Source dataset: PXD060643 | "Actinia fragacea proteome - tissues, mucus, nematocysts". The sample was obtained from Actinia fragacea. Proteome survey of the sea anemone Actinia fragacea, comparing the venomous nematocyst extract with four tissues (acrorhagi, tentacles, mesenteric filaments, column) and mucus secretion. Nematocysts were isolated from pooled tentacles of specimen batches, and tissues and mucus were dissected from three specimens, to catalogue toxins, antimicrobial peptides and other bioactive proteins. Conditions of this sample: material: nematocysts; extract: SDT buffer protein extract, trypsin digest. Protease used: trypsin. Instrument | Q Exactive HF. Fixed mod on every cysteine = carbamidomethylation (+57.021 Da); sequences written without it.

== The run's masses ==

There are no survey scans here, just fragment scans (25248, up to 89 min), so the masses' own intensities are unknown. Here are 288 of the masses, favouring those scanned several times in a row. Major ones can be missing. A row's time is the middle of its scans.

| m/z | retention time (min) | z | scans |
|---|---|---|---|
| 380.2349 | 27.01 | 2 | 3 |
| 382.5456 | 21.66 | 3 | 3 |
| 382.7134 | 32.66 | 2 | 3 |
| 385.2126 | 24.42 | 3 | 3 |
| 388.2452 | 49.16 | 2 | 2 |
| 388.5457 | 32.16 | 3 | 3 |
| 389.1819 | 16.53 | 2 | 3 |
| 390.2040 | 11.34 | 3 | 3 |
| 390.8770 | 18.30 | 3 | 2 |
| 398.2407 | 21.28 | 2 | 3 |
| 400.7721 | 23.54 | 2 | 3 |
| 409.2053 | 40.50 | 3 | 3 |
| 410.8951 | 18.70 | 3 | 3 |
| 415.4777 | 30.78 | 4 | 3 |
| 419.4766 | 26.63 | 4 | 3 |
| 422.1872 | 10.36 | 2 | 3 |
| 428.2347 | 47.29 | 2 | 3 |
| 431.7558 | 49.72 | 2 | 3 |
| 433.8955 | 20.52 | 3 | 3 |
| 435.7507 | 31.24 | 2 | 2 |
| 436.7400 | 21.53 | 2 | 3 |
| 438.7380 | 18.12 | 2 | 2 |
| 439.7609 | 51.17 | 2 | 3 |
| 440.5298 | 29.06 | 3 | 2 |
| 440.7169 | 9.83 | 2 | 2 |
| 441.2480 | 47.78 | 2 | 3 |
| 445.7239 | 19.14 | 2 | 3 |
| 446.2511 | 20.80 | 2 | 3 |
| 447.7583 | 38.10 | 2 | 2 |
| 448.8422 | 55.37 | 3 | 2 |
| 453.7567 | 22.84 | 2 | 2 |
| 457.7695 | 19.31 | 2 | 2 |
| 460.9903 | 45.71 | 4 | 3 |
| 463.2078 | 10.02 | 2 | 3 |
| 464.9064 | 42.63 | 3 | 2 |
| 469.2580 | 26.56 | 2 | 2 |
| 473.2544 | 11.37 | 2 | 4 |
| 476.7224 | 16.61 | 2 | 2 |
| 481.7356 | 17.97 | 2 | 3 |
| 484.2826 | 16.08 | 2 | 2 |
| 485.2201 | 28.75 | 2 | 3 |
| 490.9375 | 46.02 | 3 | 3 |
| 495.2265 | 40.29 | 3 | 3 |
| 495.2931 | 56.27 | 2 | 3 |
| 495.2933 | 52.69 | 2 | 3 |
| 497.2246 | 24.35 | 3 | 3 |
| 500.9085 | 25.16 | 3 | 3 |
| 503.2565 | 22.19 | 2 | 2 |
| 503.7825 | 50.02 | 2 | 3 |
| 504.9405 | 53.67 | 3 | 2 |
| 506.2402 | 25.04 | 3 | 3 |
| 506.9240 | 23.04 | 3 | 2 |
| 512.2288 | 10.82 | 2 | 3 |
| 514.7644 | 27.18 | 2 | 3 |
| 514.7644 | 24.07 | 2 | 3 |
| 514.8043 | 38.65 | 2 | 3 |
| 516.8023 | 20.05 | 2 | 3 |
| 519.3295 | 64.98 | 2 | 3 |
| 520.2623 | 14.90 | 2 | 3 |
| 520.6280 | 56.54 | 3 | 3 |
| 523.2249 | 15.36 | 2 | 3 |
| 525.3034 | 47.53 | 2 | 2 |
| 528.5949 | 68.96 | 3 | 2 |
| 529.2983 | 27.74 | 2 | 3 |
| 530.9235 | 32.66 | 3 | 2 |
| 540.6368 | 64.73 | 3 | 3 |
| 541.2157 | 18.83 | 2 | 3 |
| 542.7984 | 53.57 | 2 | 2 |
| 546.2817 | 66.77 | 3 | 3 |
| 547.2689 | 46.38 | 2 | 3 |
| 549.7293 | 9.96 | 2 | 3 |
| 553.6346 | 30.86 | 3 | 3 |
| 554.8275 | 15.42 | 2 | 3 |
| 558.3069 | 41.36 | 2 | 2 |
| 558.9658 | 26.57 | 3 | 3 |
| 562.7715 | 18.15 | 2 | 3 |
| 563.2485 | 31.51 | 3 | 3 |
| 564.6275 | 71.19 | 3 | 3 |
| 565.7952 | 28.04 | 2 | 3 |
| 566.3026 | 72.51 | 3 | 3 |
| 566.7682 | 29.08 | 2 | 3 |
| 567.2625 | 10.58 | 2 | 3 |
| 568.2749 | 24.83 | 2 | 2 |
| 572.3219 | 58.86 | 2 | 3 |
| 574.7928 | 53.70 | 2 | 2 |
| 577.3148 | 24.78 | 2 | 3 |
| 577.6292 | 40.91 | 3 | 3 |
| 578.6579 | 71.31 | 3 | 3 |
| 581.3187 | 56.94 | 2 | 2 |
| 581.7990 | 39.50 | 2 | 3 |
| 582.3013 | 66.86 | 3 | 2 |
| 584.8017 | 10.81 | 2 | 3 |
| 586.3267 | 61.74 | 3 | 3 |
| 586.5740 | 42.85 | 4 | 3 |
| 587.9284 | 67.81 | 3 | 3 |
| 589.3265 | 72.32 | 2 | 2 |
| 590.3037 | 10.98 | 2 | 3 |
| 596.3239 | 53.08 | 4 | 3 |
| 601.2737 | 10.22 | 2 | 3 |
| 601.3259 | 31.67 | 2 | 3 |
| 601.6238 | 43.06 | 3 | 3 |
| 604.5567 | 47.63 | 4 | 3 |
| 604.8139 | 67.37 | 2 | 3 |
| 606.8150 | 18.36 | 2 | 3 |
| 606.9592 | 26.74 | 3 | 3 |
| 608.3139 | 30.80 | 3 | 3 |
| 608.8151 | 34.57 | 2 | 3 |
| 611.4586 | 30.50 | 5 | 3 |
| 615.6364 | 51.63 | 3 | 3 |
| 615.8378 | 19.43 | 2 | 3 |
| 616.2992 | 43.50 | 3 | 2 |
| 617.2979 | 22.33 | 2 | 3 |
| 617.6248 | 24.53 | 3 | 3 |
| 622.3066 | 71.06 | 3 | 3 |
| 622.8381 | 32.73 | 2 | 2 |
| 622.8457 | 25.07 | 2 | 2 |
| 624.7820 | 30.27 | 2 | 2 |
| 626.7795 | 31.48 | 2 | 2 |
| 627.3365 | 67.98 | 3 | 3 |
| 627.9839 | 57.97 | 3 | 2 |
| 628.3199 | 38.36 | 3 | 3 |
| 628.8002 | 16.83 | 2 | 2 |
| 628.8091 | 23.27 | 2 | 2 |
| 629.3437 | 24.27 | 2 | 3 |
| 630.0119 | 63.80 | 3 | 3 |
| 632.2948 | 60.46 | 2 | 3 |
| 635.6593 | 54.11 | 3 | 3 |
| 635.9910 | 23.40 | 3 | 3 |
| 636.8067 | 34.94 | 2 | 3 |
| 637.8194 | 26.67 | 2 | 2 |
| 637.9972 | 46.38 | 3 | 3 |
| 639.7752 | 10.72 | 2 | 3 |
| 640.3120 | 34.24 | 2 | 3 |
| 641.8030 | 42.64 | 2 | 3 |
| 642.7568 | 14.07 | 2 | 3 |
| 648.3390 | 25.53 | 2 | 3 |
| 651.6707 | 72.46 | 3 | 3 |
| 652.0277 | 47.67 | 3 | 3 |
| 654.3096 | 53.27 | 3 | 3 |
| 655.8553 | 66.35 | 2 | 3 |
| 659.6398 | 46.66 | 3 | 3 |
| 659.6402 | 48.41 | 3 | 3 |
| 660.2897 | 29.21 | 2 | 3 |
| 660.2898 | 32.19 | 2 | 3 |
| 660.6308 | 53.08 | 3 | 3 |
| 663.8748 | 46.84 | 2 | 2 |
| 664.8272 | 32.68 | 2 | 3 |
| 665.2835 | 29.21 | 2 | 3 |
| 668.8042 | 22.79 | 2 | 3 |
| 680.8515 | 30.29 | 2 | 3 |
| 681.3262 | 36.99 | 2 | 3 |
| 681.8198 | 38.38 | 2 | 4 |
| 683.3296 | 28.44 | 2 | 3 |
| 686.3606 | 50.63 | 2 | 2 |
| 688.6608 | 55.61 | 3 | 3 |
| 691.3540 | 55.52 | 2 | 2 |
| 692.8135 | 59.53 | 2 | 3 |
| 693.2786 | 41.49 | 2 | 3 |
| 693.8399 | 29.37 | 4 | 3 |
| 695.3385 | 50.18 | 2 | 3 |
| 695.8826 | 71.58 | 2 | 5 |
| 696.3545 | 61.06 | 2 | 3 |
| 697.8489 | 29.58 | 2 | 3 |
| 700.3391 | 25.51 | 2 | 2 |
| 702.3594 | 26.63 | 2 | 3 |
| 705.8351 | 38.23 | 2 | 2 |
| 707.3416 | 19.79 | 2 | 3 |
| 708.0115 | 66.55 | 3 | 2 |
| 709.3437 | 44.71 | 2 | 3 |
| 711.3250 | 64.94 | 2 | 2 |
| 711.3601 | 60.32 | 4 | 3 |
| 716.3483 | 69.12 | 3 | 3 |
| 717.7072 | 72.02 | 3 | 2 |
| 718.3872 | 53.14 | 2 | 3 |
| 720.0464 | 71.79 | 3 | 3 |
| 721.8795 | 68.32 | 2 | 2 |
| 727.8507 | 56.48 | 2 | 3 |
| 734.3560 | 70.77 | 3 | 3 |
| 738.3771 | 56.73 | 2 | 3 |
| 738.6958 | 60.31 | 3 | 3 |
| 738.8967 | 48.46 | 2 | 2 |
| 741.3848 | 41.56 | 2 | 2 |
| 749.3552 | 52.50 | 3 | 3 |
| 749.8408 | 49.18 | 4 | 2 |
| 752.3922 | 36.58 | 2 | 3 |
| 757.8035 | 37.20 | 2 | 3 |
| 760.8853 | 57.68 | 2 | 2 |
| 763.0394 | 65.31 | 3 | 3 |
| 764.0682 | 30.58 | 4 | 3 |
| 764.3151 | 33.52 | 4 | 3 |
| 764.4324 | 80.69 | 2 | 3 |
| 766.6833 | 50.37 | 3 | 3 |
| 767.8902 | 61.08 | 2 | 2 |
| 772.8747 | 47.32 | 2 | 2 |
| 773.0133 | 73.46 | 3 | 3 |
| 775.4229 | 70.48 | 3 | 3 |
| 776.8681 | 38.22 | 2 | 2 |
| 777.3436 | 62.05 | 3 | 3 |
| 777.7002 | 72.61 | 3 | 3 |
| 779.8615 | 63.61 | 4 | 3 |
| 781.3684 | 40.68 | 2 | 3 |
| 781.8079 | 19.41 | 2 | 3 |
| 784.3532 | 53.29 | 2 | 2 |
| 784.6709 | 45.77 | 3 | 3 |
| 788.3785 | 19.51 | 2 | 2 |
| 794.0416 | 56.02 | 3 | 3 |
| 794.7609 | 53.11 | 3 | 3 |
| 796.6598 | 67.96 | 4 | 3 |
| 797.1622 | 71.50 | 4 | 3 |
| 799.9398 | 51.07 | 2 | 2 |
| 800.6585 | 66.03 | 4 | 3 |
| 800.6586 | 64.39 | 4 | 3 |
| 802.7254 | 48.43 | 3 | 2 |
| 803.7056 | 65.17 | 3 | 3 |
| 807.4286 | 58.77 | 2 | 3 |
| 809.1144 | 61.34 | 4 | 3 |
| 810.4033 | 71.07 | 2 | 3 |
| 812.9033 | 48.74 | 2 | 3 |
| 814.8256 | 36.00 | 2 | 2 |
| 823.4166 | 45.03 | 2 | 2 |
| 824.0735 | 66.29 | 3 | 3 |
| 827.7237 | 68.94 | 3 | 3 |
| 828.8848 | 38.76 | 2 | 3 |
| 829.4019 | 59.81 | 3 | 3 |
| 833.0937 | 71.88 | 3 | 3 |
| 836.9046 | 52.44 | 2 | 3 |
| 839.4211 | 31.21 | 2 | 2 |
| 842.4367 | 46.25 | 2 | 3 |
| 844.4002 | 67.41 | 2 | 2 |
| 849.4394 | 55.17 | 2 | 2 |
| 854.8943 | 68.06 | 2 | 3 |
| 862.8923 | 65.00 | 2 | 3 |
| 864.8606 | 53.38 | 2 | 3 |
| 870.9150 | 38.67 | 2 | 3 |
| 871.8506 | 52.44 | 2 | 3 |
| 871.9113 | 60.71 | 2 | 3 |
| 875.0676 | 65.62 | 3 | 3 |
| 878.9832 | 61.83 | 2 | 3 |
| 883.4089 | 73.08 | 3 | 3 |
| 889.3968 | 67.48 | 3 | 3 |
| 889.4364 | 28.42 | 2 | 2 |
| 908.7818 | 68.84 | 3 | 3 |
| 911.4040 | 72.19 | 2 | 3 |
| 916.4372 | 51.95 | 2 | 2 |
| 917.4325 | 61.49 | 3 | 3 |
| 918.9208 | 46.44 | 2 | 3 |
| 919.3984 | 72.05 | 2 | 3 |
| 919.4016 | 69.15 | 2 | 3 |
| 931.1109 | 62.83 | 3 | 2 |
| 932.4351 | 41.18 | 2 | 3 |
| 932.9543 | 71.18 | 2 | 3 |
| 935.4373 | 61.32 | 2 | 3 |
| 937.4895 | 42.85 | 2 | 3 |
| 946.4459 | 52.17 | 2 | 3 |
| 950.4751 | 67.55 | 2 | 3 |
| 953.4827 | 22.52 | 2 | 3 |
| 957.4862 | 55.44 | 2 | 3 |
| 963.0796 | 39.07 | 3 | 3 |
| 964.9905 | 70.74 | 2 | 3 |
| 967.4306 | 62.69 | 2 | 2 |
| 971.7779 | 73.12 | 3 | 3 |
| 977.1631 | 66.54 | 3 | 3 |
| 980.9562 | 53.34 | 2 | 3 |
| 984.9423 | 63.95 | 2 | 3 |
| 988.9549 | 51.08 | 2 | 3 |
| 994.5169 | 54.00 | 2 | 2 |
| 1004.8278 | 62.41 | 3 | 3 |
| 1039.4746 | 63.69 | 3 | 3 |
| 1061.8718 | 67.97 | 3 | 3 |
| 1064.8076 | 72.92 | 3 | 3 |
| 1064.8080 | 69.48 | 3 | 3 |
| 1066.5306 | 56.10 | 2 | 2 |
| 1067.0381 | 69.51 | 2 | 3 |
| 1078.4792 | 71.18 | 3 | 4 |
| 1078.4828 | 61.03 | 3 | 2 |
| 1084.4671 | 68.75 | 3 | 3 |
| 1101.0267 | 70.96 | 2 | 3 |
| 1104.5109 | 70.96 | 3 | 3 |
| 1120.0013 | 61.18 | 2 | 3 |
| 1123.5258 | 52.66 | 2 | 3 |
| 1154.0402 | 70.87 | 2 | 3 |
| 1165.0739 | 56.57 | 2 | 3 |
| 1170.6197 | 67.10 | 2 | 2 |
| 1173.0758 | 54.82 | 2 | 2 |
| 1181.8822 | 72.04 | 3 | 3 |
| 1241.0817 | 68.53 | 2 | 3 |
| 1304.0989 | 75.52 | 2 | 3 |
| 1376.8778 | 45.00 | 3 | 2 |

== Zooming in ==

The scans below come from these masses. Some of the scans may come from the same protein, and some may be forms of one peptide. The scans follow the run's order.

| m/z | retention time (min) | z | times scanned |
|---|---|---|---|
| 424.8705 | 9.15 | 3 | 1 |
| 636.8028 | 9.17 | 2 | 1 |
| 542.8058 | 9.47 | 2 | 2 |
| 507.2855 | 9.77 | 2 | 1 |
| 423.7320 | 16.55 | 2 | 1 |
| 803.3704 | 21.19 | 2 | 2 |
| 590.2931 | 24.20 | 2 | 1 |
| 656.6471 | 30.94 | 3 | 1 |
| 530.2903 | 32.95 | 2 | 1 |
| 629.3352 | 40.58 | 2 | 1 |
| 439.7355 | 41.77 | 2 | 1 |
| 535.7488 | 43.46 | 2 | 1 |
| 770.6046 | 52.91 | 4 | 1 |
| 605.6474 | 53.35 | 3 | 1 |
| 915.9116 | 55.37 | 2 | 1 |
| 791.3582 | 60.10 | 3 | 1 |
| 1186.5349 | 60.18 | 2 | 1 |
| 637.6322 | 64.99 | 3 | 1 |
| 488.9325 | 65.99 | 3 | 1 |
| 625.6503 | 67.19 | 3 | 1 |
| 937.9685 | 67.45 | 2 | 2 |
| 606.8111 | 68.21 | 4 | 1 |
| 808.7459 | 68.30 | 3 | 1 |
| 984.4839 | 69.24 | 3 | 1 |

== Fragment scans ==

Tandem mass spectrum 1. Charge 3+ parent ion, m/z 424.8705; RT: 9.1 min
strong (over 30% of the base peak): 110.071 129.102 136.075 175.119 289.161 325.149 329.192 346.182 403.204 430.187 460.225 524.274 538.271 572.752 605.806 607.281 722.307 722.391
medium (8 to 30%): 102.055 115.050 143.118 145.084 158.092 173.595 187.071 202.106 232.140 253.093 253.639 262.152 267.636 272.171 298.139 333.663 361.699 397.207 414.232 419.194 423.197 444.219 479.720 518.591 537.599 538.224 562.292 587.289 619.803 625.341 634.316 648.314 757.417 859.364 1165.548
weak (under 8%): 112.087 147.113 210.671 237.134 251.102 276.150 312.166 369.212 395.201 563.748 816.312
Possible identities:
1. KGEVHDYDGPR - high, 99%
Peak labels: y1 at 175.119, y2 at 272.171, y3 at 329.192, y4 at 444.219, y5 at 607.281, y6 at 722.307, y7 at 859.364, y7^2 at 430.187, y8^2 at 479.720, y10^2 at 572.752, b4 at 414.232, b5^2 at 276.150, b6^2 at 333.663, y1-17 at 158.092, y3-17 at 312.166, y10-18^2 at 563.748, b3-17 at 298.139, b4-17 at 397.207, b5-17^2 at 267.636, b6-18 at 648.314, b6-17^2 at 325.149, parent-17^3 at 419.194, int(GE) at 187.071, int(VH) at 237.134, int(HD) at 253.093, int(GEVH) at 423.197, imm E at 102.055, imm H at 110.071, imm R-17 at 112.087, imm Y at 136.075

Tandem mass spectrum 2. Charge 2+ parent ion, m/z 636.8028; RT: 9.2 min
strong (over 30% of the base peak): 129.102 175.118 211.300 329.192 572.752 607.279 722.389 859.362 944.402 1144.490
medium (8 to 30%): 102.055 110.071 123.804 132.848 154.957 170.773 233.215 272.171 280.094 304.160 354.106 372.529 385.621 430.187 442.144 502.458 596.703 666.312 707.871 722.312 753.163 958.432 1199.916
Same neutral mass as scan 1, in a different charge state and at about the same time. The peaks in common include that scan's y1, y2, y3, y5, y6, y7, y7^2 and y10^2.
Possible identities:
1. KGEVHDYDGPR - high, 99%
Peak labels: y1 at 175.118, y2 at 272.171, y3 at 329.192, y5 at 607.279, y6 at 722.312, y7 at 859.362, y7^2 at 430.187, y8 at 958.432, y10 at 1144.490, y10^2 at 572.752, b6 at 666.312, b8 at 944.402, imm E at 102.055, imm H at 110.071

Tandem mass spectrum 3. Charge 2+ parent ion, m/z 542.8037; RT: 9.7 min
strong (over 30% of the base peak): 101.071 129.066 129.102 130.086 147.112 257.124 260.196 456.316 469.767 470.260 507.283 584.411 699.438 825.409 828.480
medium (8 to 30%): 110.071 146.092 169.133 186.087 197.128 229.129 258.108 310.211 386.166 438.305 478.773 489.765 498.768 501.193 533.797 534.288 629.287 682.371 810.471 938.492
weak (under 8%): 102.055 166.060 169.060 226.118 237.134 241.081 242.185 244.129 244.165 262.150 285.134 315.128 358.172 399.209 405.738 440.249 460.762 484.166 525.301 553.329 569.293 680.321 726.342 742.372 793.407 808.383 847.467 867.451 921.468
Possible identities:
1. AGQEDKPVLK - high, 99%
Peak labels: y1 at 147.112, y2 at 260.196, y4 at 456.316, y5 at 584.411, y6 at 699.438, y7 at 828.480, y8^2 at 478.773, y9^2 at 507.283, b2 at 129.066, b3 at 257.124, b4 at 386.166, b5 at 501.193, b6 at 629.287, b7 at 726.342, b8 at 825.409, b9 at 938.492, y1-18 at 129.102, y1-17 at 130.086, y2-18 at 242.185, y4-18 at 438.305, y7-18 at 810.471, y7-18^2 at 405.738, y8-18^2 at 469.767, y8-17^2 at 470.260, y9-17^2 at 498.768, b5-17 at 484.166, b8-17 at 808.383, b9-17 at 921.468, a2 at 101.071, a3 at 229.129, a4 at 358.172, parent-18^2 at 533.797, parent-17^2 at 534.288, int(PV-28) at 169.133, int(GQ) at 186.087, int(PV) at 197.128, int(DK) at 244.129, int(QE) at 258.108, int(PVL) at 310.211, int(GQE) at 315.128, int(DKPV) at 440.249, imm E at 102.055

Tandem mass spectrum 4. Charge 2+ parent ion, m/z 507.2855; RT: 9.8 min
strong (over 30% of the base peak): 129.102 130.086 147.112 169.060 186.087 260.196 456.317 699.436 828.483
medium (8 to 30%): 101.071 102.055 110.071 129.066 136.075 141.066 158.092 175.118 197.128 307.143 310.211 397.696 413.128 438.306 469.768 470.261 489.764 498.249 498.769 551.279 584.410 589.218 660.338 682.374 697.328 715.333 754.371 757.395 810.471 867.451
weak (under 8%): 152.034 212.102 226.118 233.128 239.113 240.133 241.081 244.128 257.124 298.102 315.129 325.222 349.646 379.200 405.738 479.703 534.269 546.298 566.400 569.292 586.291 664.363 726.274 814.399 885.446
Compared with scan 3, the neutral mass is about 71.04 Da lighter. Recurring here: that scan's y1, y2, y4, y5, y6 and y7. Shifted by that mass: that scan's b3 to 186.087 (b2 here), b4 to 315.129 (b3 here), b8 to 754.371 (b7 here), b9 to 867.451 (b8 here).
Possible identities:
1. GQEDKPVLK - high, 99%
Peak labels: y1 at 147.112, y2 at 260.196, y4 at 456.317, y5 at 584.410, y6 at 699.436, y7 at 828.483, b2 at 186.087, b3 at 315.129, b7 at 754.371, b8 at 867.451, y1-18 at 129.102, y1-17 at 130.086, y4-18 at 438.306, y7-18 at 810.471, y7-18^2 at 405.738, y8-18^2 at 469.768, y8-17^2 at 470.261, b2-17 at 169.060, b3-17 at 298.102, b4-17 at 413.128, a2 at 158.092, parent-17^2 at 498.769, int(PV) at 197.128, int(DK) at 244.128, int(PVL) at 310.211, int(KPV) at 325.222, imm Q at 101.071, imm E at 102.055

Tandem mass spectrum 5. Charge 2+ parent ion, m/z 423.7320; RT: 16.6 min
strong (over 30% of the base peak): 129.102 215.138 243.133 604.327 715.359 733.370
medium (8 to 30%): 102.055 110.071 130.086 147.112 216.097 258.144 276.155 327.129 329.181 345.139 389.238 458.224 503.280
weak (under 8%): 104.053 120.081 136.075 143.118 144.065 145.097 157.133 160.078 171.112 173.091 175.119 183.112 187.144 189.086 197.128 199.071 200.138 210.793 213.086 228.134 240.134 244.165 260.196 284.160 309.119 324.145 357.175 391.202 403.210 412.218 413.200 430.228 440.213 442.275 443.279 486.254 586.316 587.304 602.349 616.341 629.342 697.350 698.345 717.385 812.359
Possible identities:
1. LETNLEK - medium, 65%
2. IETNLEK - very low, 30%
These differ only by I and L, which have the same mass.
Peak labels, assuming the first: y1 at 147.112, y2 at 276.155, y3 at 389.238, y4 at 503.280, y5 at 604.327, y6 at 733.370, b2 at 243.133, b4 at 458.224, y1-18 at 129.102, y1-17 at 130.086, y2-18 at 258.144, y4-17 at 486.254, y5-18 at 586.316, y5-17 at 587.304, y6-18 at 715.359, b4-18 at 440.213, a2 at 215.138, a4 at 430.228, int(NL-28) at 200.138, int(TN) at 216.097, int(NL) at 228.134, int(ETN-18) at 327.129, int(TNL) at 329.181, int(ETN) at 345.139, int(NLE) at 357.175, imm E at 102.055

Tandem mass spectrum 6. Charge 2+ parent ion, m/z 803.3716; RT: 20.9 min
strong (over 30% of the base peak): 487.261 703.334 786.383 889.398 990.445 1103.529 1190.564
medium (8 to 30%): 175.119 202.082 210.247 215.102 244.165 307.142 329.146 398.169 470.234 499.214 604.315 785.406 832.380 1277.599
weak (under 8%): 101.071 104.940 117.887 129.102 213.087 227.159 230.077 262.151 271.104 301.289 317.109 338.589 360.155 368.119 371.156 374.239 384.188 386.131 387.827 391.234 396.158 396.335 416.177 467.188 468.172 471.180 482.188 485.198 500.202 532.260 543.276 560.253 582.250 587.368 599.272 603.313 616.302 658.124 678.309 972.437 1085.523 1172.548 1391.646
Possible identities:
1. VDNSSLTGESEPQSR - high, 99%
Peak labels: y1 at 175.119, y2 at 262.151, y4 at 487.261, y6 at 703.334, y7 at 832.380, y8 at 889.398, y10 at 1103.529, y11 at 1190.564, y12 at 1277.599, y13 at 1391.646, b2 at 215.102, b3 at 329.146, b4 at 416.177, b6 at 616.302, b10 at 990.445, y4-17 at 470.234, y10-18 at 1085.523, y11-18 at 1172.548, b4-18 at 398.169, b5-18 at 485.198, b6-17 at 599.272, b10-18 at 972.437, int(NS) at 202.082, int(DN) at 230.077, int(DNS) at 317.109, imm Q at 101.071

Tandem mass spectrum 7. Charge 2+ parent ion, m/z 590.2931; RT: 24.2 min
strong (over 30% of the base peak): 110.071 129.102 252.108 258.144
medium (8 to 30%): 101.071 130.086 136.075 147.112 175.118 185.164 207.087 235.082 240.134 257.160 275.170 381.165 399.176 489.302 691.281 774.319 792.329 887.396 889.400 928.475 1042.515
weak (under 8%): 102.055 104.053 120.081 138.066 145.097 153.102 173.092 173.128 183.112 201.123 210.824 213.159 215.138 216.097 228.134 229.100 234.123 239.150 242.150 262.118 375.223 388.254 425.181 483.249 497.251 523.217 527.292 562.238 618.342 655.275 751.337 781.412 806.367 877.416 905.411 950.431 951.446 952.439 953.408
Possible identities:
1. HNFYETIQK - high, 99%
Peak labels: y1 at 147.112, y2 at 275.170, y3 at 388.254, y4 at 489.302, y5 at 618.342, y6 at 781.412, y7 at 928.475, y8 at 1042.515, b2 at 252.108, b3 at 399.176, b4 at 562.238, b5 at 691.281, b6 at 792.329, b7 at 905.411, y1-18 at 129.102, y1-17 at 130.086, y2-18 at 257.160, y2-17 at 258.144, b2-17 at 235.082, b3-18 at 381.165, b6-18 at 774.319, b7-18 at 887.396, a7 at 877.416, int(TI) at 215.138, int(NF-28) at 234.123, int(IQ) at 242.150, int(NF) at 262.118, int(NFY) at 425.181, imm Q at 101.071, imm E at 102.055, imm H at 110.071, imm F at 120.081, imm Y at 136.075

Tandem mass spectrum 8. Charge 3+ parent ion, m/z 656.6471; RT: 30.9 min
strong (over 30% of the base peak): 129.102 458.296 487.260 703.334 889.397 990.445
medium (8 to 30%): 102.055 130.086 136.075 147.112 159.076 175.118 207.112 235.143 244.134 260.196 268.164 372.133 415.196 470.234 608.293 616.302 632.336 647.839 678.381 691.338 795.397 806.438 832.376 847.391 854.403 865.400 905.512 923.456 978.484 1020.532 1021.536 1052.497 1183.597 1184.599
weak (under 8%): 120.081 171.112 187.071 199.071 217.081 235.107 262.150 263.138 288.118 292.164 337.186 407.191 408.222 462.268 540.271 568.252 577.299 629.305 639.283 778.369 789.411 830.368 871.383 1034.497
Against scan 6, the neutral mass is about 362.19 Da heavier. The peaks in common include scan 6's y1, y2, y4, y6, y7 and y8. Moved by the same mass: that scan's b2 to 577.299 (b5 here), b3 to 691.338 (b6 here), b4 to 778.369 (b7 here), b6 to 978.484 (b9 here).
Possible identities:
1. SFKVDNSSLTGESEPQSR - high, 99%
Peak labels: y1 at 175.118, y2 at 262.150, y4 at 487.260, y4^2 at 244.134, y5 at 616.302, y6 at 703.334, y7 at 832.376, y8 at 889.397, y9 at 990.445, b2 at 235.107, b4 at 462.268, b5 at 577.299, b6 at 691.338, b7 at 778.369, b8 at 865.400, b9 at 978.484, b10^2 at 540.271, y4-17 at 470.234, y8-18 at 871.383, b8-18 at 847.391, a2 at 207.112, int(TG) at 159.076, int(GE) at 187.071, int(ES-18) at 199.071, int(ES) at 217.081, int(TGE) at 288.118, imm E at 102.055, imm F at 120.081
Further peaks fit a co-eluting peptide: KYDVQGYPTLK, 2+, precursor 656.35. Ions: y1 at 147.112, y2 at 260.196, b2 at 292.164, b3 at 407.191, y4 at 458.296, y6 at 678.381, y7 at 806.438, b7 at 854.403, y9 at 1020.532, b9 at 1052.497, y10 at 1183.597

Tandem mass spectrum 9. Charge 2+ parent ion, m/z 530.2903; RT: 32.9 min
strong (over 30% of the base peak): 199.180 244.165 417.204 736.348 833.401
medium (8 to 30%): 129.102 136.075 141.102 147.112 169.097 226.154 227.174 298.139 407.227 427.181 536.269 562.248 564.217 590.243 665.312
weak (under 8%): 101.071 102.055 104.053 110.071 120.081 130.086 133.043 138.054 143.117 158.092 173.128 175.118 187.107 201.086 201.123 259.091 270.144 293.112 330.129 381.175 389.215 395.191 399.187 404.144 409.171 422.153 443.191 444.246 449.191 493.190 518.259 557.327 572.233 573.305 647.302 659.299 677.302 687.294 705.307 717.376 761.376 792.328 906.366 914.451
Possible identities:
1. LLPAEEYPK - high, 99%
Peak labels: y1 at 147.112, y2 at 244.165, y3 at 407.227, y4 at 536.269, y5 at 665.312, y6 at 736.348, y7 at 833.401, y7^2 at 417.204, b2 at 227.174, y1-18 at 129.102, y1-17 at 130.086, y2-18 at 226.154, y3-18 at 389.215, y4-18 at 518.259, y5-18 at 647.302, a2 at 199.180, int(PA-28) at 141.102, int(PA) at 169.097, int(AE) at 201.086, int(EE) at 259.091, int(EY) at 293.112, int(PAE) at 298.139, int(AEE) at 330.129, int(EEY-18) at 404.144, int(EEY) at 422.153, int(PAEE) at 427.181, int(AEEY) at 493.190, int(PAEEY) at 590.243, int(PAEEYP) at 687.294, imm E at 102.055, imm Y at 136.075
Further peaks fit a co-eluting peptide: KISDLQNDLDNCR, 3+, precursor 530.92. Ions: y1 at 175.118, b4 at 444.246, y3 at 449.191, b5 at 557.327, y4 at 564.217, y5 at 677.302, y6 at 792.328, y7 at 906.366, b8 at 914.451

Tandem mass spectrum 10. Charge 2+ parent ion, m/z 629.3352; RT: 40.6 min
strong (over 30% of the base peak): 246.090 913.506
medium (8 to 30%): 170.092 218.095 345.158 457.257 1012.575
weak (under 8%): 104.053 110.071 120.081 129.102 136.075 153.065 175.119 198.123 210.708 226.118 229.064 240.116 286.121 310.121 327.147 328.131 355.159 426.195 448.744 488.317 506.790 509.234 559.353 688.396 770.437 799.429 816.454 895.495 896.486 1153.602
Possible identities:
1. NMVPQEATVLR - high, 99%
Peak labels: y1 at 175.119, y4 at 488.317, y5 at 559.353, y6 at 688.396, y7 at 816.454, y8 at 913.506, y8^2 at 457.257, y9 at 1012.575, y9^2 at 506.790, b2 at 246.090, b3 at 345.158, y7-17 at 799.429, y8-18 at 895.495, y8-17 at 896.486, y8-17^2 at 448.744, b2-17 at 229.064, b3-18 at 327.147, b3-17 at 328.131, a2 at 218.095, int(PQ-28) at 198.123, int(PQ) at 226.118, int(PQE) at 355.159, int(PQEA) at 426.195, imm M at 104.053

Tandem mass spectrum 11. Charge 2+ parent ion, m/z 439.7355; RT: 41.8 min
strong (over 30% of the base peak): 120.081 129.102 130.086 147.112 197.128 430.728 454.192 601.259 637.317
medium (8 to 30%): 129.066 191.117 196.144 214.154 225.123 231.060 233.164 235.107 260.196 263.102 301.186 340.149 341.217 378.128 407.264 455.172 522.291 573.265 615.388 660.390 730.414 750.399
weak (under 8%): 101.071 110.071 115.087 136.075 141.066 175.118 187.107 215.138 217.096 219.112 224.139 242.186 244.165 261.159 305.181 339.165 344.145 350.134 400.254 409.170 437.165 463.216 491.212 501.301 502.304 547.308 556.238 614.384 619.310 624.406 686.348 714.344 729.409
Possible identities:
1. QLDDFIK - high, 99%
Peak labels: y1 at 147.112, y2 at 260.196, y3 at 407.264, y4 at 522.291, y5 at 637.317, y6 at 750.399, y1-18 at 129.102, y1-17 at 130.086, y2-18 at 242.186, y5-18 at 619.310, b2-18 at 224.139, b2-17 at 225.123, b3-18 at 339.165, b3-17 at 340.149, b4-18 at 454.192, b4-17 at 455.172, b5-18 at 601.259, b6-18 at 714.344, a1 at 101.071, a2 at 214.154, parent-18^2 at 430.728, int(DD) at 231.060, int(FI-28) at 233.164, int(DF-28) at 235.107, int(FI) at 261.159, int(DF) at 263.102, int(LDD) at 344.145, int(DDF) at 378.128, int(LDDF) at 491.212, imm F at 120.081

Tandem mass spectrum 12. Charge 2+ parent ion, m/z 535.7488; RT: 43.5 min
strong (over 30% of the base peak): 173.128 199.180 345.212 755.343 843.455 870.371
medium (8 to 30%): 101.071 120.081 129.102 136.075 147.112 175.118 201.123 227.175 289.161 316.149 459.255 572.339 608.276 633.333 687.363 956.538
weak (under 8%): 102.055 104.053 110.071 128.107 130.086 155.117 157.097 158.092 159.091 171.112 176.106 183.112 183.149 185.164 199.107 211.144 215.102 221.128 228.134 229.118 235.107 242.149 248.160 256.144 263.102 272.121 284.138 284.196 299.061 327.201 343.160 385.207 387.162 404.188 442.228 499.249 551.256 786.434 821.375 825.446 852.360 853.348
Possible identities:
1. TVDFGFDNR - high, 99%
Peak labels: y1 at 175.118, y2 at 289.161, y3 at 404.188, y4 at 551.256, y5 at 608.276, y6 at 755.343, y7 at 870.371, b2 at 201.123, b3 at 316.149, y1-17 at 158.092, y3-17 at 387.162, y7-18 at 852.360, y7-17 at 853.348, b2-18 at 183.112, a2 at 173.128, int(VD) at 215.102, int(DF-28) at 235.107, int(DF) at 263.102, imm F at 120.081

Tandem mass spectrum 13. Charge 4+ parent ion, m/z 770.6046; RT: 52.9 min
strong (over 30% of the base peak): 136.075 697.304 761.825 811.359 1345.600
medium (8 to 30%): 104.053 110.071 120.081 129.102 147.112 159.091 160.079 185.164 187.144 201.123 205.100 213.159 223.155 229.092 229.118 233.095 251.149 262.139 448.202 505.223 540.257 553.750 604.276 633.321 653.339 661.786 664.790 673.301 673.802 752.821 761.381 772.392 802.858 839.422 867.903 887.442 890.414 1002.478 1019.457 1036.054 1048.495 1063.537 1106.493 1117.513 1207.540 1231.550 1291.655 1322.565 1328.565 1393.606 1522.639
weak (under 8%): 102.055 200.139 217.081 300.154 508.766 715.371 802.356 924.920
Possible identities:
1. MTVAHLWYDNNIVEADTSEEQKGGEDK - high, 99%
Peak labels: y1 at 147.112, y2 at 262.139, y4 at 448.202, y5 at 505.223, y6 at 633.321, y7 at 761.381, y8 at 890.414, y9 at 1019.457, y10 at 1106.493, y10^2 at 553.750, y11 at 1207.540, y11^2 at 604.276, y12 at 1322.565, y12^2 at 661.786, y13 at 1393.606, y13^2 at 697.304, y14 at 1522.639, y14^2 at 761.825, y15^2 at 811.359, y16^2 at 867.903, y17^2 at 924.920, b2 at 233.095, b5 at 540.257, b6 at 653.339, b7 at 839.422, b8 at 1002.478, b9 at 1117.513, b10 at 1231.550, b11 at 1345.600, b11^2 at 673.301, y1-18 at 129.102, y14-18^2 at 752.821, y15-18^2 at 802.356, b11-17 at 1328.565, b11-17^2 at 664.790, a2 at 205.100, int(IV-28) at 185.164, int(TV) at 201.123, int(IV) at 213.159, int(DT) at 217.081, int(HL-28) at 223.155, int(NN) at 229.092, int(VE) at 229.118, int(HL) at 251.149, int(VEA) at 300.154, imm E at 102.055, imm M at 104.053, imm H at 110.071, imm Y at 136.075, imm W at 159.091, b11^2 iso1 at 673.802, y15-18^2 iso1 at 802.858

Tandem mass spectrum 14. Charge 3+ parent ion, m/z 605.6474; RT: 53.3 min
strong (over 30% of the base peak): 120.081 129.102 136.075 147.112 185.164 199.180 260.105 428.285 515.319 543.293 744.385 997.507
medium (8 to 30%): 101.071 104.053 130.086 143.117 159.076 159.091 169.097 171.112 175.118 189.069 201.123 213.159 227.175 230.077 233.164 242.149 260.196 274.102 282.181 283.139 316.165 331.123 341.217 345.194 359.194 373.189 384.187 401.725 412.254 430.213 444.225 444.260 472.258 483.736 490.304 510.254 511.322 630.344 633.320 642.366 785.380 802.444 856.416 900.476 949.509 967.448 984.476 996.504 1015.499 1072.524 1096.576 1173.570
Possible identities:
1. MGAIVAVTGDGVNDSPALK - high, 99%
Peak labels: y1 at 147.112, y2 at 260.196, y4 at 428.285, y5 at 515.319, y6 at 630.344, y7 at 744.385, y9 at 900.476, y10 at 1015.499, y11 at 1072.524, y12 at 1173.570, b2 at 189.069, b3 at 260.105, b4 at 373.189, b5 at 472.258, b6 at 543.293, b7 at 642.366, y1-18 at 129.102, y1-17 at 130.086, a4 at 345.194, a5 at 444.260, int(GDG) at 230.077, int(GAI) at 242.149, int(TGD) at 274.102, int(PAL) at 282.181, int(TGDG) at 331.123, int(GAIV) at 341.217, imm M at 104.053

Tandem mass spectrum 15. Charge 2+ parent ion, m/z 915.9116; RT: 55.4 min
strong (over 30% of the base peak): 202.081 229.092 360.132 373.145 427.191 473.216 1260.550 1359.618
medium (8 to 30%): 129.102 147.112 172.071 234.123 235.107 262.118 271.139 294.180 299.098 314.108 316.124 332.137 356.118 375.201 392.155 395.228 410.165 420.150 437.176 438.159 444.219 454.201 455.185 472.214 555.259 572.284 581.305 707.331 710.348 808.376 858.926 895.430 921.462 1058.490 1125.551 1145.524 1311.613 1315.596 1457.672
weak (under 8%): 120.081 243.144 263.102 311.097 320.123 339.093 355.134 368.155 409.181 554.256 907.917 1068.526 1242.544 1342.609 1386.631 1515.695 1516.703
Possible identities:
1. SNNGVVDSYGQEWTFK - fairly high, 90%
Peak labels: y1 at 147.112, y2 at 294.180, y3 at 395.228, y4 at 581.305, y5 at 710.348, y7 at 895.430, y8 at 1058.490, y9 at 1145.524, y10 at 1260.550, y11 at 1359.618, y13 at 1515.695, b2 at 202.081, b3 at 316.124, b4 at 373.145, b5 at 472.214, y1-18 at 129.102, y10-18 at 1242.544, b3-17 at 299.098, b4-18 at 355.134, b4-17 at 356.118, b5-18 at 454.201, b5-17 at 455.185, b6-17 at 554.256, a5 at 444.219, int(NG) at 172.071, int(NN) at 229.092, int(NGV) at 271.139, imm F at 120.081, y13 iso1 at 1516.703

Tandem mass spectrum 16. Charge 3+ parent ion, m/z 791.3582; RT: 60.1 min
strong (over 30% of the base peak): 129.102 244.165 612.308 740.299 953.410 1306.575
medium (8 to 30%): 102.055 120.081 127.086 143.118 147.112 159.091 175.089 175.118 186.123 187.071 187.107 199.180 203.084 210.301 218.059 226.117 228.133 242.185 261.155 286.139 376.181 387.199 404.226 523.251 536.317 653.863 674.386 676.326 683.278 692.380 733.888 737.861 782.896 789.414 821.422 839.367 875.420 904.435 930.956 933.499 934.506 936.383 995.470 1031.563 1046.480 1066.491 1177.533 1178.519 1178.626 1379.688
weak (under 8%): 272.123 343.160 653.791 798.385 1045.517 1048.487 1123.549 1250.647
Possible identities:
1. LKDFGLDDSGEEINVGCFDNK - high, 99%
Peak labels: y1 at 147.112, y2 at 261.155, y3 at 376.181, y4 at 523.251, y5 at 683.278, y6 at 740.299, y7 at 839.367, y8 at 953.410, y9 at 1066.491, b2 at 242.185, b6 at 674.386, b7 at 789.414, b8 at 904.435, b10 at 1048.487, b11 at 1177.533, b12 at 1306.575, b12^2 at 653.791, y1-18 at 129.102, y8-17 at 936.383, y10-17 at 1178.519, int(GC) at 218.059, int(IN) at 228.133, imm E at 102.055, imm F at 120.081
Further peaks fit a co-eluting peptide: ADVVESWIGDKEGIAQSEDIGR, 3+, precursor 792.06. Ions: y1 at 175.118, b2 at 187.071, b3 at 286.139, y6 at 676.326, y8 at 875.420, y10 at 1045.517

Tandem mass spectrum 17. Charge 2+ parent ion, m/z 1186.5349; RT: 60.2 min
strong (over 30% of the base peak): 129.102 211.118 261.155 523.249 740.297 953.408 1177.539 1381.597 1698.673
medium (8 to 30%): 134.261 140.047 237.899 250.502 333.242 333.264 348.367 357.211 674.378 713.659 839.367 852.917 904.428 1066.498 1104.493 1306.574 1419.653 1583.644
The same neutral mass as scan 16, in a different charge state and at about the same time. Recurring here: scan 16's b11, b12, y2, y4, y6, y7, y8 and y9.
Possible identities:
1. LKDFGLDDSGEEINVGCFDNK - high, 99%
Peak labels: y2 at 261.155, y4 at 523.249, y6 at 740.297, y7 at 839.367, y8 at 953.408, y9 at 1066.498, y12 at 1381.597, y14 at 1583.644, y15 at 1698.673, b3 at 357.211, b6 at 674.378, b8 at 904.428, b11 at 1177.539, b12 at 1306.574, b13 at 1419.653, y1-18 at 129.102

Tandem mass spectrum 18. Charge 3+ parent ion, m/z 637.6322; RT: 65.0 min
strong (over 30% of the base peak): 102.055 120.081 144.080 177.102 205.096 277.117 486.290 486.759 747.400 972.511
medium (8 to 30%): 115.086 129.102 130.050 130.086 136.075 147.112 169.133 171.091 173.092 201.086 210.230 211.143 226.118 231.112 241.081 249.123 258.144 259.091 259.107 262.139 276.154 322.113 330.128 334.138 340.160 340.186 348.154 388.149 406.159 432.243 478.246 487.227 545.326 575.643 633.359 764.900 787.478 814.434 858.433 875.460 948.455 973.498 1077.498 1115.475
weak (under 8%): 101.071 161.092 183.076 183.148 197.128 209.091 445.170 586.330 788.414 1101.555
Possible identities:
1. GFEFEAEEPQNFPLEK - high, 99%
Peak labels: y1 at 147.112, y2 at 276.154, y4 at 486.290, y5 at 633.359, y6 at 747.400, y7 at 875.460, y8 at 972.511, y8^2 at 486.759, y9 at 1101.555, b2 at 205.096, b3 at 334.138, y1-18 at 129.102, y1-17 at 130.086, y2-18 at 258.144, y7-17 at 858.433, y8-17^2 at 478.246, a2 at 177.102, int(EA-28) at 173.092, int(EA-18) at 183.076, int(PL-28) at 183.148, int(EA) at 201.086, int(PL) at 211.143, int(PQ) at 226.118, int(EE-18) at 241.081, int(FE-28) at 249.123, int(EE) at 259.091, int(FE-18) at 259.107, int(FE) at 277.117, int(EAE) at 330.128, int(PQN) at 340.160, int(PLE) at 340.186, int(FEA) at 348.154, int(EFE-18) at 388.149, int(EFE) at 406.159, int(PQNF) at 487.227, imm Q at 101.071, imm E at 102.055, imm F at 120.081

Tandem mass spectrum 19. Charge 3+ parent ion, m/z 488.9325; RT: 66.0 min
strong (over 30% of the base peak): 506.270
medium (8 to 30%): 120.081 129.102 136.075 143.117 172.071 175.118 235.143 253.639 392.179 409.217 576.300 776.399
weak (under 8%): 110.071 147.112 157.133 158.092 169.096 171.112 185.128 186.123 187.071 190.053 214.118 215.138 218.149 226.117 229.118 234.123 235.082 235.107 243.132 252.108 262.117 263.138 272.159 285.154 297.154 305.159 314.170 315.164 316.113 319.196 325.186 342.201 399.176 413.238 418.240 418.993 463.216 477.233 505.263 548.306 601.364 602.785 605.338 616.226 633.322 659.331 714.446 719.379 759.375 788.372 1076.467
Possible identities:
1. YVELAIGNVPSFR - high, 99%
Peak labels: y1 at 175.118, y3 at 409.217, y4 at 506.270, y4^2 at 253.639, y5 at 605.338, y6 at 719.379, y7 at 776.399, b2 at 263.138, b3 at 392.179, b4 at 505.263, b5 at 576.300, y1-17 at 158.092, y2-17 at 305.159, y7-17 at 759.375, a2 at 235.143, a5 at 548.306, int(IG-28) at 143.117, int(LA-28) at 157.133, int(IG) at 171.112, int(GN) at 172.071, int(LA) at 185.128, int(NV-28) at 186.123, int(NV) at 214.118, int(EL-28) at 215.138, int(VE) at 229.118, int(SF) at 235.107, int(EL) at 243.132, int(IGN) at 285.154, int(ELA) at 314.170, int(VEL) at 342.201, int(VELA) at 413.238, imm F at 120.081, imm Y at 136.075

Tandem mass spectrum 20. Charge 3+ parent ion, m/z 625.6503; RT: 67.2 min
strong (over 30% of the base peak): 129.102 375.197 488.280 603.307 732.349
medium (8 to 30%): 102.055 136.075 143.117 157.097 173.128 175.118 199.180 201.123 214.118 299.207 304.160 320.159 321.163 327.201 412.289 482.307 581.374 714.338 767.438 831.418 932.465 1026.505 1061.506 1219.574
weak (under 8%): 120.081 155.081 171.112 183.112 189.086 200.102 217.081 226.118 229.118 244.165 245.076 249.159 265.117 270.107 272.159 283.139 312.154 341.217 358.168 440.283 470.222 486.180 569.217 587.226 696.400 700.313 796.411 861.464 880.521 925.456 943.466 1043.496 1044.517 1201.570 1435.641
Possible identities:
1. GVGIISEGTETVEDIAER - high, 99%
Peak labels: y1 at 175.118, y2 at 304.160, y3 at 375.197, y4 at 488.280, y5 at 603.307, y6 at 732.349, y7 at 831.418, y8 at 932.465, y9 at 1061.506, y11 at 1219.574, y13 at 1435.641, b2 at 157.097, b3 at 214.118, b4 at 327.201, b5 at 440.283, b10 at 943.466, b11 at 1044.517, y3-17 at 358.168, y6-18 at 714.338, y9-18 at 1043.496, y11-18 at 1201.570, b9-18 at 796.411, b10-18 at 925.456, b11-18 at 1026.505, a2 at 129.102, a4 at 299.207, a5 at 412.289, int(GI-28) at 143.117, int(GI) at 171.112, int(IS-28) at 173.128, int(IS-18) at 183.112, int(SE-28) at 189.086, int(IS) at 201.123, int(SE) at 217.081, int(VE) at 229.118, int(ED) at 245.076, imm E at 102.055

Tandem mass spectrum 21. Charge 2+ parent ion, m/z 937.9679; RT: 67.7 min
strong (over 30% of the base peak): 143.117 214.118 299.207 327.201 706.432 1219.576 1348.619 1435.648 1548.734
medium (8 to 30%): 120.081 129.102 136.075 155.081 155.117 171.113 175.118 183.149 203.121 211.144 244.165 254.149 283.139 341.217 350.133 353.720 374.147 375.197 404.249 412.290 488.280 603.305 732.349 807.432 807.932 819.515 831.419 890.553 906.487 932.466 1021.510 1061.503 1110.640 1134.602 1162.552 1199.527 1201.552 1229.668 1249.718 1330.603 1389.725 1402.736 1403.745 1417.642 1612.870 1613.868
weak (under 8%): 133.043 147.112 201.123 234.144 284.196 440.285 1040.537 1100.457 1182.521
The same neutral mass as scan 20, at another charge. Shared peaks include that scan's y4, y5, y6, y7, y8, y9, y11 and y13.
Possible identities:
1. GVGIISEGTETVEDIAER - high, 99%
Peak labels: y1 at 175.118, y3 at 375.197, y4 at 488.280, y5 at 603.305, y6 at 732.349, y7 at 831.419, y8 at 932.466, y9 at 1061.503, y10 at 1162.552, y11 at 1219.576, y12 at 1348.619, y13 at 1435.648, y14 at 1548.734, b3 at 214.118, b4 at 327.201, b5 at 440.285, y12-18 at 1330.603, y13-18 at 1417.642, a2 at 129.102, a4 at 299.207, a5 at 412.290, int(GI-28) at 143.117, int(GI) at 171.113, int(IS) at 201.123, int(GII) at 284.196

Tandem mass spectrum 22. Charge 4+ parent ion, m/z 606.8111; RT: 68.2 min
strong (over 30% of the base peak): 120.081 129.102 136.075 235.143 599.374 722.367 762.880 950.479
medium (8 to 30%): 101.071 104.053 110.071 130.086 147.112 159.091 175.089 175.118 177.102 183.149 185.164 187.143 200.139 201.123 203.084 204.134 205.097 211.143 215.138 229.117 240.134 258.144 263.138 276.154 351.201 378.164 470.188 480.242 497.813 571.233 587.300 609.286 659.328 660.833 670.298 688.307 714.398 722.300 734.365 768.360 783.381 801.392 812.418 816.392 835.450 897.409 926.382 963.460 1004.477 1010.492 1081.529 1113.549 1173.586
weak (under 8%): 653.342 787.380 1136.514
Possible identities:
1. EKDDVTIVGFFSDEKDPLLEK - high, 98%
Peak labels: y1 at 147.112, y2 at 276.154, y5 at 599.374, y6 at 714.398, y10 at 1173.586, y10^2 at 587.300, y11^2 at 660.833, y12^2 at 734.365, y13^2 at 762.880, y14^2 at 812.418, b2 at 258.144, b6 at 688.307, b7 at 801.392, b16^3 at 609.286, y1-18 at 129.102, y1-17 at 130.086, b2-18 at 240.134, b4-18 at 470.188, b6-18 at 670.298, b7-18 at 783.381, imm F at 120.081

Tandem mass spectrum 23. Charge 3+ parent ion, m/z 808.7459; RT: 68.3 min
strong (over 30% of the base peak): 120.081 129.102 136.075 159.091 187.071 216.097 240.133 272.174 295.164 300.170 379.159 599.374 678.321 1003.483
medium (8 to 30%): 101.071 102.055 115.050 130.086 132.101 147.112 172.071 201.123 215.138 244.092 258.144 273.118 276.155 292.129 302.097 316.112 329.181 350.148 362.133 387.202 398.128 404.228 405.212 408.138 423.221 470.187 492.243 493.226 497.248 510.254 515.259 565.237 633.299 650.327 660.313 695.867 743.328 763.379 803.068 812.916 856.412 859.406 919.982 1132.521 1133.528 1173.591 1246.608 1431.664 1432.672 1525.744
The same neutral mass as scan 22, at another charge and at about the same time. Shared peaks include scan 22's b2, y1, y2, y5 and y10.
Possible identities:
1. EKDDVTIVGFFSDEKDPLLEK - fairly high, 90%
Peak labels: y1 at 147.112, y2 at 276.155, y5 at 599.374, y10 at 1173.591, b2 at 258.144, y1-18 at 129.102, y1-17 at 130.086, b2-18 at 240.133, b4-18 at 470.187, a1 at 102.055, parent-17^3 at 803.068, imm F at 120.081
Further peaks fit a co-eluting peptide: GGGEDYEDAVGELEFLNDETHK, 3+, precursor 808.69. Ions: b2 at 115.050, b3 at 172.071, y6 at 743.328, y7 at 856.412, y8 at 1003.483, y9 at 1132.521, y12 at 1431.664

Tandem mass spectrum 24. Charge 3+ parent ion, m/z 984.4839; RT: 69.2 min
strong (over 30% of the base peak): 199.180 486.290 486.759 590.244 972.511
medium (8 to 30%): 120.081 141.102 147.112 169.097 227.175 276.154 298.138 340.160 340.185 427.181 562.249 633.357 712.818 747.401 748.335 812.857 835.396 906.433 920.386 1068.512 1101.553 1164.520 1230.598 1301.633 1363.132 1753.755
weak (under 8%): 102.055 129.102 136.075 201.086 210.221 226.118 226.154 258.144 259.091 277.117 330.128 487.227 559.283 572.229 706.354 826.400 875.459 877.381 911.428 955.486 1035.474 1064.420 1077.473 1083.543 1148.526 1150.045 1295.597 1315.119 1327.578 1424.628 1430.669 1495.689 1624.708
Against scan 18, the neutral mass is about 1040.56 Da heavier. The peaks in common include scan 18's y2, y4, y5, y6, y7, y8, y8^2 and y9.
Possible identities:
1. LLPAEEYPKGFEFEAEEPQNFPLEK - high, 99%
Peak labels: y1 at 147.112, y2 at 276.154, y4 at 486.290, y5 at 633.357, y6 at 747.401, y7 at 875.459, y8 at 972.511, y8^2 at 486.759, y9 at 1101.553, y10 at 1230.598, y11 at 1301.633, y12 at 1430.669, y18^2 at 1068.512, y19^2 at 1150.045, y23^2 at 1363.132, b2 at 227.175, y1-18 at 129.102, y2-18 at 258.144, y8-17 at 955.486, y9-18 at 1083.543, a2 at 199.180, int(PA-28) at 141.102, int(PA) at 169.097, int(AE) at 201.086, int(PQ) at 226.118, int(PK) at 226.154, int(EE) at 259.091, int(FE) at 277.117, int(PAE) at 298.138, int(AEE) at 330.128, int(PQN) at 340.160, int(PLE) at 340.185, int(PAEE) at 427.181, int(PQNF) at 487.227, int(PKGFE) at 559.283, int(PAEEY) at 590.244, int(PKGFEF) at 706.354, imm E at 102.055, imm F at 120.081, imm Y at 136.075

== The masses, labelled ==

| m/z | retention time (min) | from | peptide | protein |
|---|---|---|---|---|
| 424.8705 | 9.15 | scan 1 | KGEVHDYDGPR | Protein disulfide-isomerase (A0A6P8IJX6) |
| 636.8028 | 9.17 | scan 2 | KGEVHDYDGPR | Protein disulfide-isomerase (A0A6P8IJX6) |
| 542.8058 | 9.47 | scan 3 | AGQEDKPVLK | Sodium/potassium-transporting ATPase subunit alpha (A0A6P8IAD9) |
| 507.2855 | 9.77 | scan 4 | GQEDKPVLK | Sodium/potassium-transporting ATPase subunit alpha (A0A6P8IAD9) |
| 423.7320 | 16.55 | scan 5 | LETNLEK (I or L uncertain) | Sodium/potassium-transporting ATPase subunit alpha (A0A6P8IAD9) |
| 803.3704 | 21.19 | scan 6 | VDNSSLTGESEPQSR | Sodium/potassium-transporting ATPase subunit alpha (A0A6P8IAD9) |
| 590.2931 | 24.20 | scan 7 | HNFYETIQK | Protein disulfide-isomerase (A0A6P8IJX6) |
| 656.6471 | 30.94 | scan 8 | SFKVDNSSLTGESEPQSR | Sodium/potassium-transporting ATPase subunit alpha (A0A6P8IAD9) |
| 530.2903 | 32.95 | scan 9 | LLPAEEYPK | Sodium/potassium-transporting ATPase subunit alpha (A0A6P8IAD9) |
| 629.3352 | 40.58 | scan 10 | NMVPQEATVLR | Sodium/potassium-transporting ATPase subunit alpha (A0A6P8IAD9) |
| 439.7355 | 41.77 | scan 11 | QLDDFIK | Protein disulfide-isomerase (A0A6P8IJX6) |
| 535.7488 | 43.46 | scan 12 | TVDFGFDNR | Protein disulfide-isomerase (A0A6P8IJX6) |
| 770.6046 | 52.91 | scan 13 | MTVAHLWYDNNIVEADTSEEQKGGEDK | Sodium/potassium-transporting ATPase subunit alpha (A0A6P8IAD9) |
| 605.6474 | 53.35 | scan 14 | MGAIVAVTGDGVNDSPALK | Sodium/potassium-transporting ATPase subunit alpha (A0A6P8IAD9) |
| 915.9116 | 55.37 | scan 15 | SNNGVVDSYGQEWTFK | Sodium/potassium-transporting ATPase subunit alpha (A0A6P8IAD9) |
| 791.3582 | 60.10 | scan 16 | LKDFGLDDSGEEINVGCFDNK | Protein disulfide-isomerase (A0A6P8IJX6) |
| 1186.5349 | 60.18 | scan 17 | LKDFGLDDSGEEINVGCFDNK | Protein disulfide-isomerase (A0A6P8IJX6) |
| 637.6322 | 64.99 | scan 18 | GFEFEAEEPQNFPLEK | Sodium/potassium-transporting ATPase subunit alpha (A0A6P8IAD9) |
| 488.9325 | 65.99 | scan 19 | YVELAIGNVPSFR | Sodium/potassium-transporting ATPase subunit alpha (A0A6P8IAD9) |
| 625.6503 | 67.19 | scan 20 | GVGIISEGTETVEDIAER | Sodium/potassium-transporting ATPase subunit alpha (A0A6P8IAD9) |
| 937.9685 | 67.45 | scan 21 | GVGIISEGTETVEDIAER | Sodium/potassium-transporting ATPase subunit alpha (A0A6P8IAD9) |
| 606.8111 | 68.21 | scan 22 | EKDDVTIVGFFSDEKDPLLEK | Protein disulfide-isomerase (A0A6P8IJX6) |
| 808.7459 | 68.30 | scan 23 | EKDDVTIVGFFSDEKDPLLEK | Protein disulfide-isomerase (A0A6P8IJX6) |
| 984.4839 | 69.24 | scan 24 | LLPAEEYPKGFEFEAEEPQNFPLEK | Sodium/potassium-transporting ATPase subunit alpha (A0A6P8IAD9) |

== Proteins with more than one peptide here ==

- Scans 1, 2, 7, 11, 12, 16, 17, 22 and 23: 6 peptides of Protein disulfide-isomerase (LOC116301764, A0A6P8IJX6, Actinia tenebrosa). These scans cover residues 143-153, 183-191, 300-320, 417-425, 459-479 and 619-625 of its 641 residues.
- Scans 3, 4, 5, 6, 8, 9, 10, 13, 14, 15, 18, 19, 20, 21 and 24: 14 peptides of Sodium/potassium-transporting ATPase subunit alpha (LOC116297980, A0A6P8IAD9, Actinia tenebrosa). These scans cover residues 96-102, 204-214, 251-268, 427-453, 476-485, 500-512, 613-637, 685-702, 763-781 and 949-964 of its 1078 residues.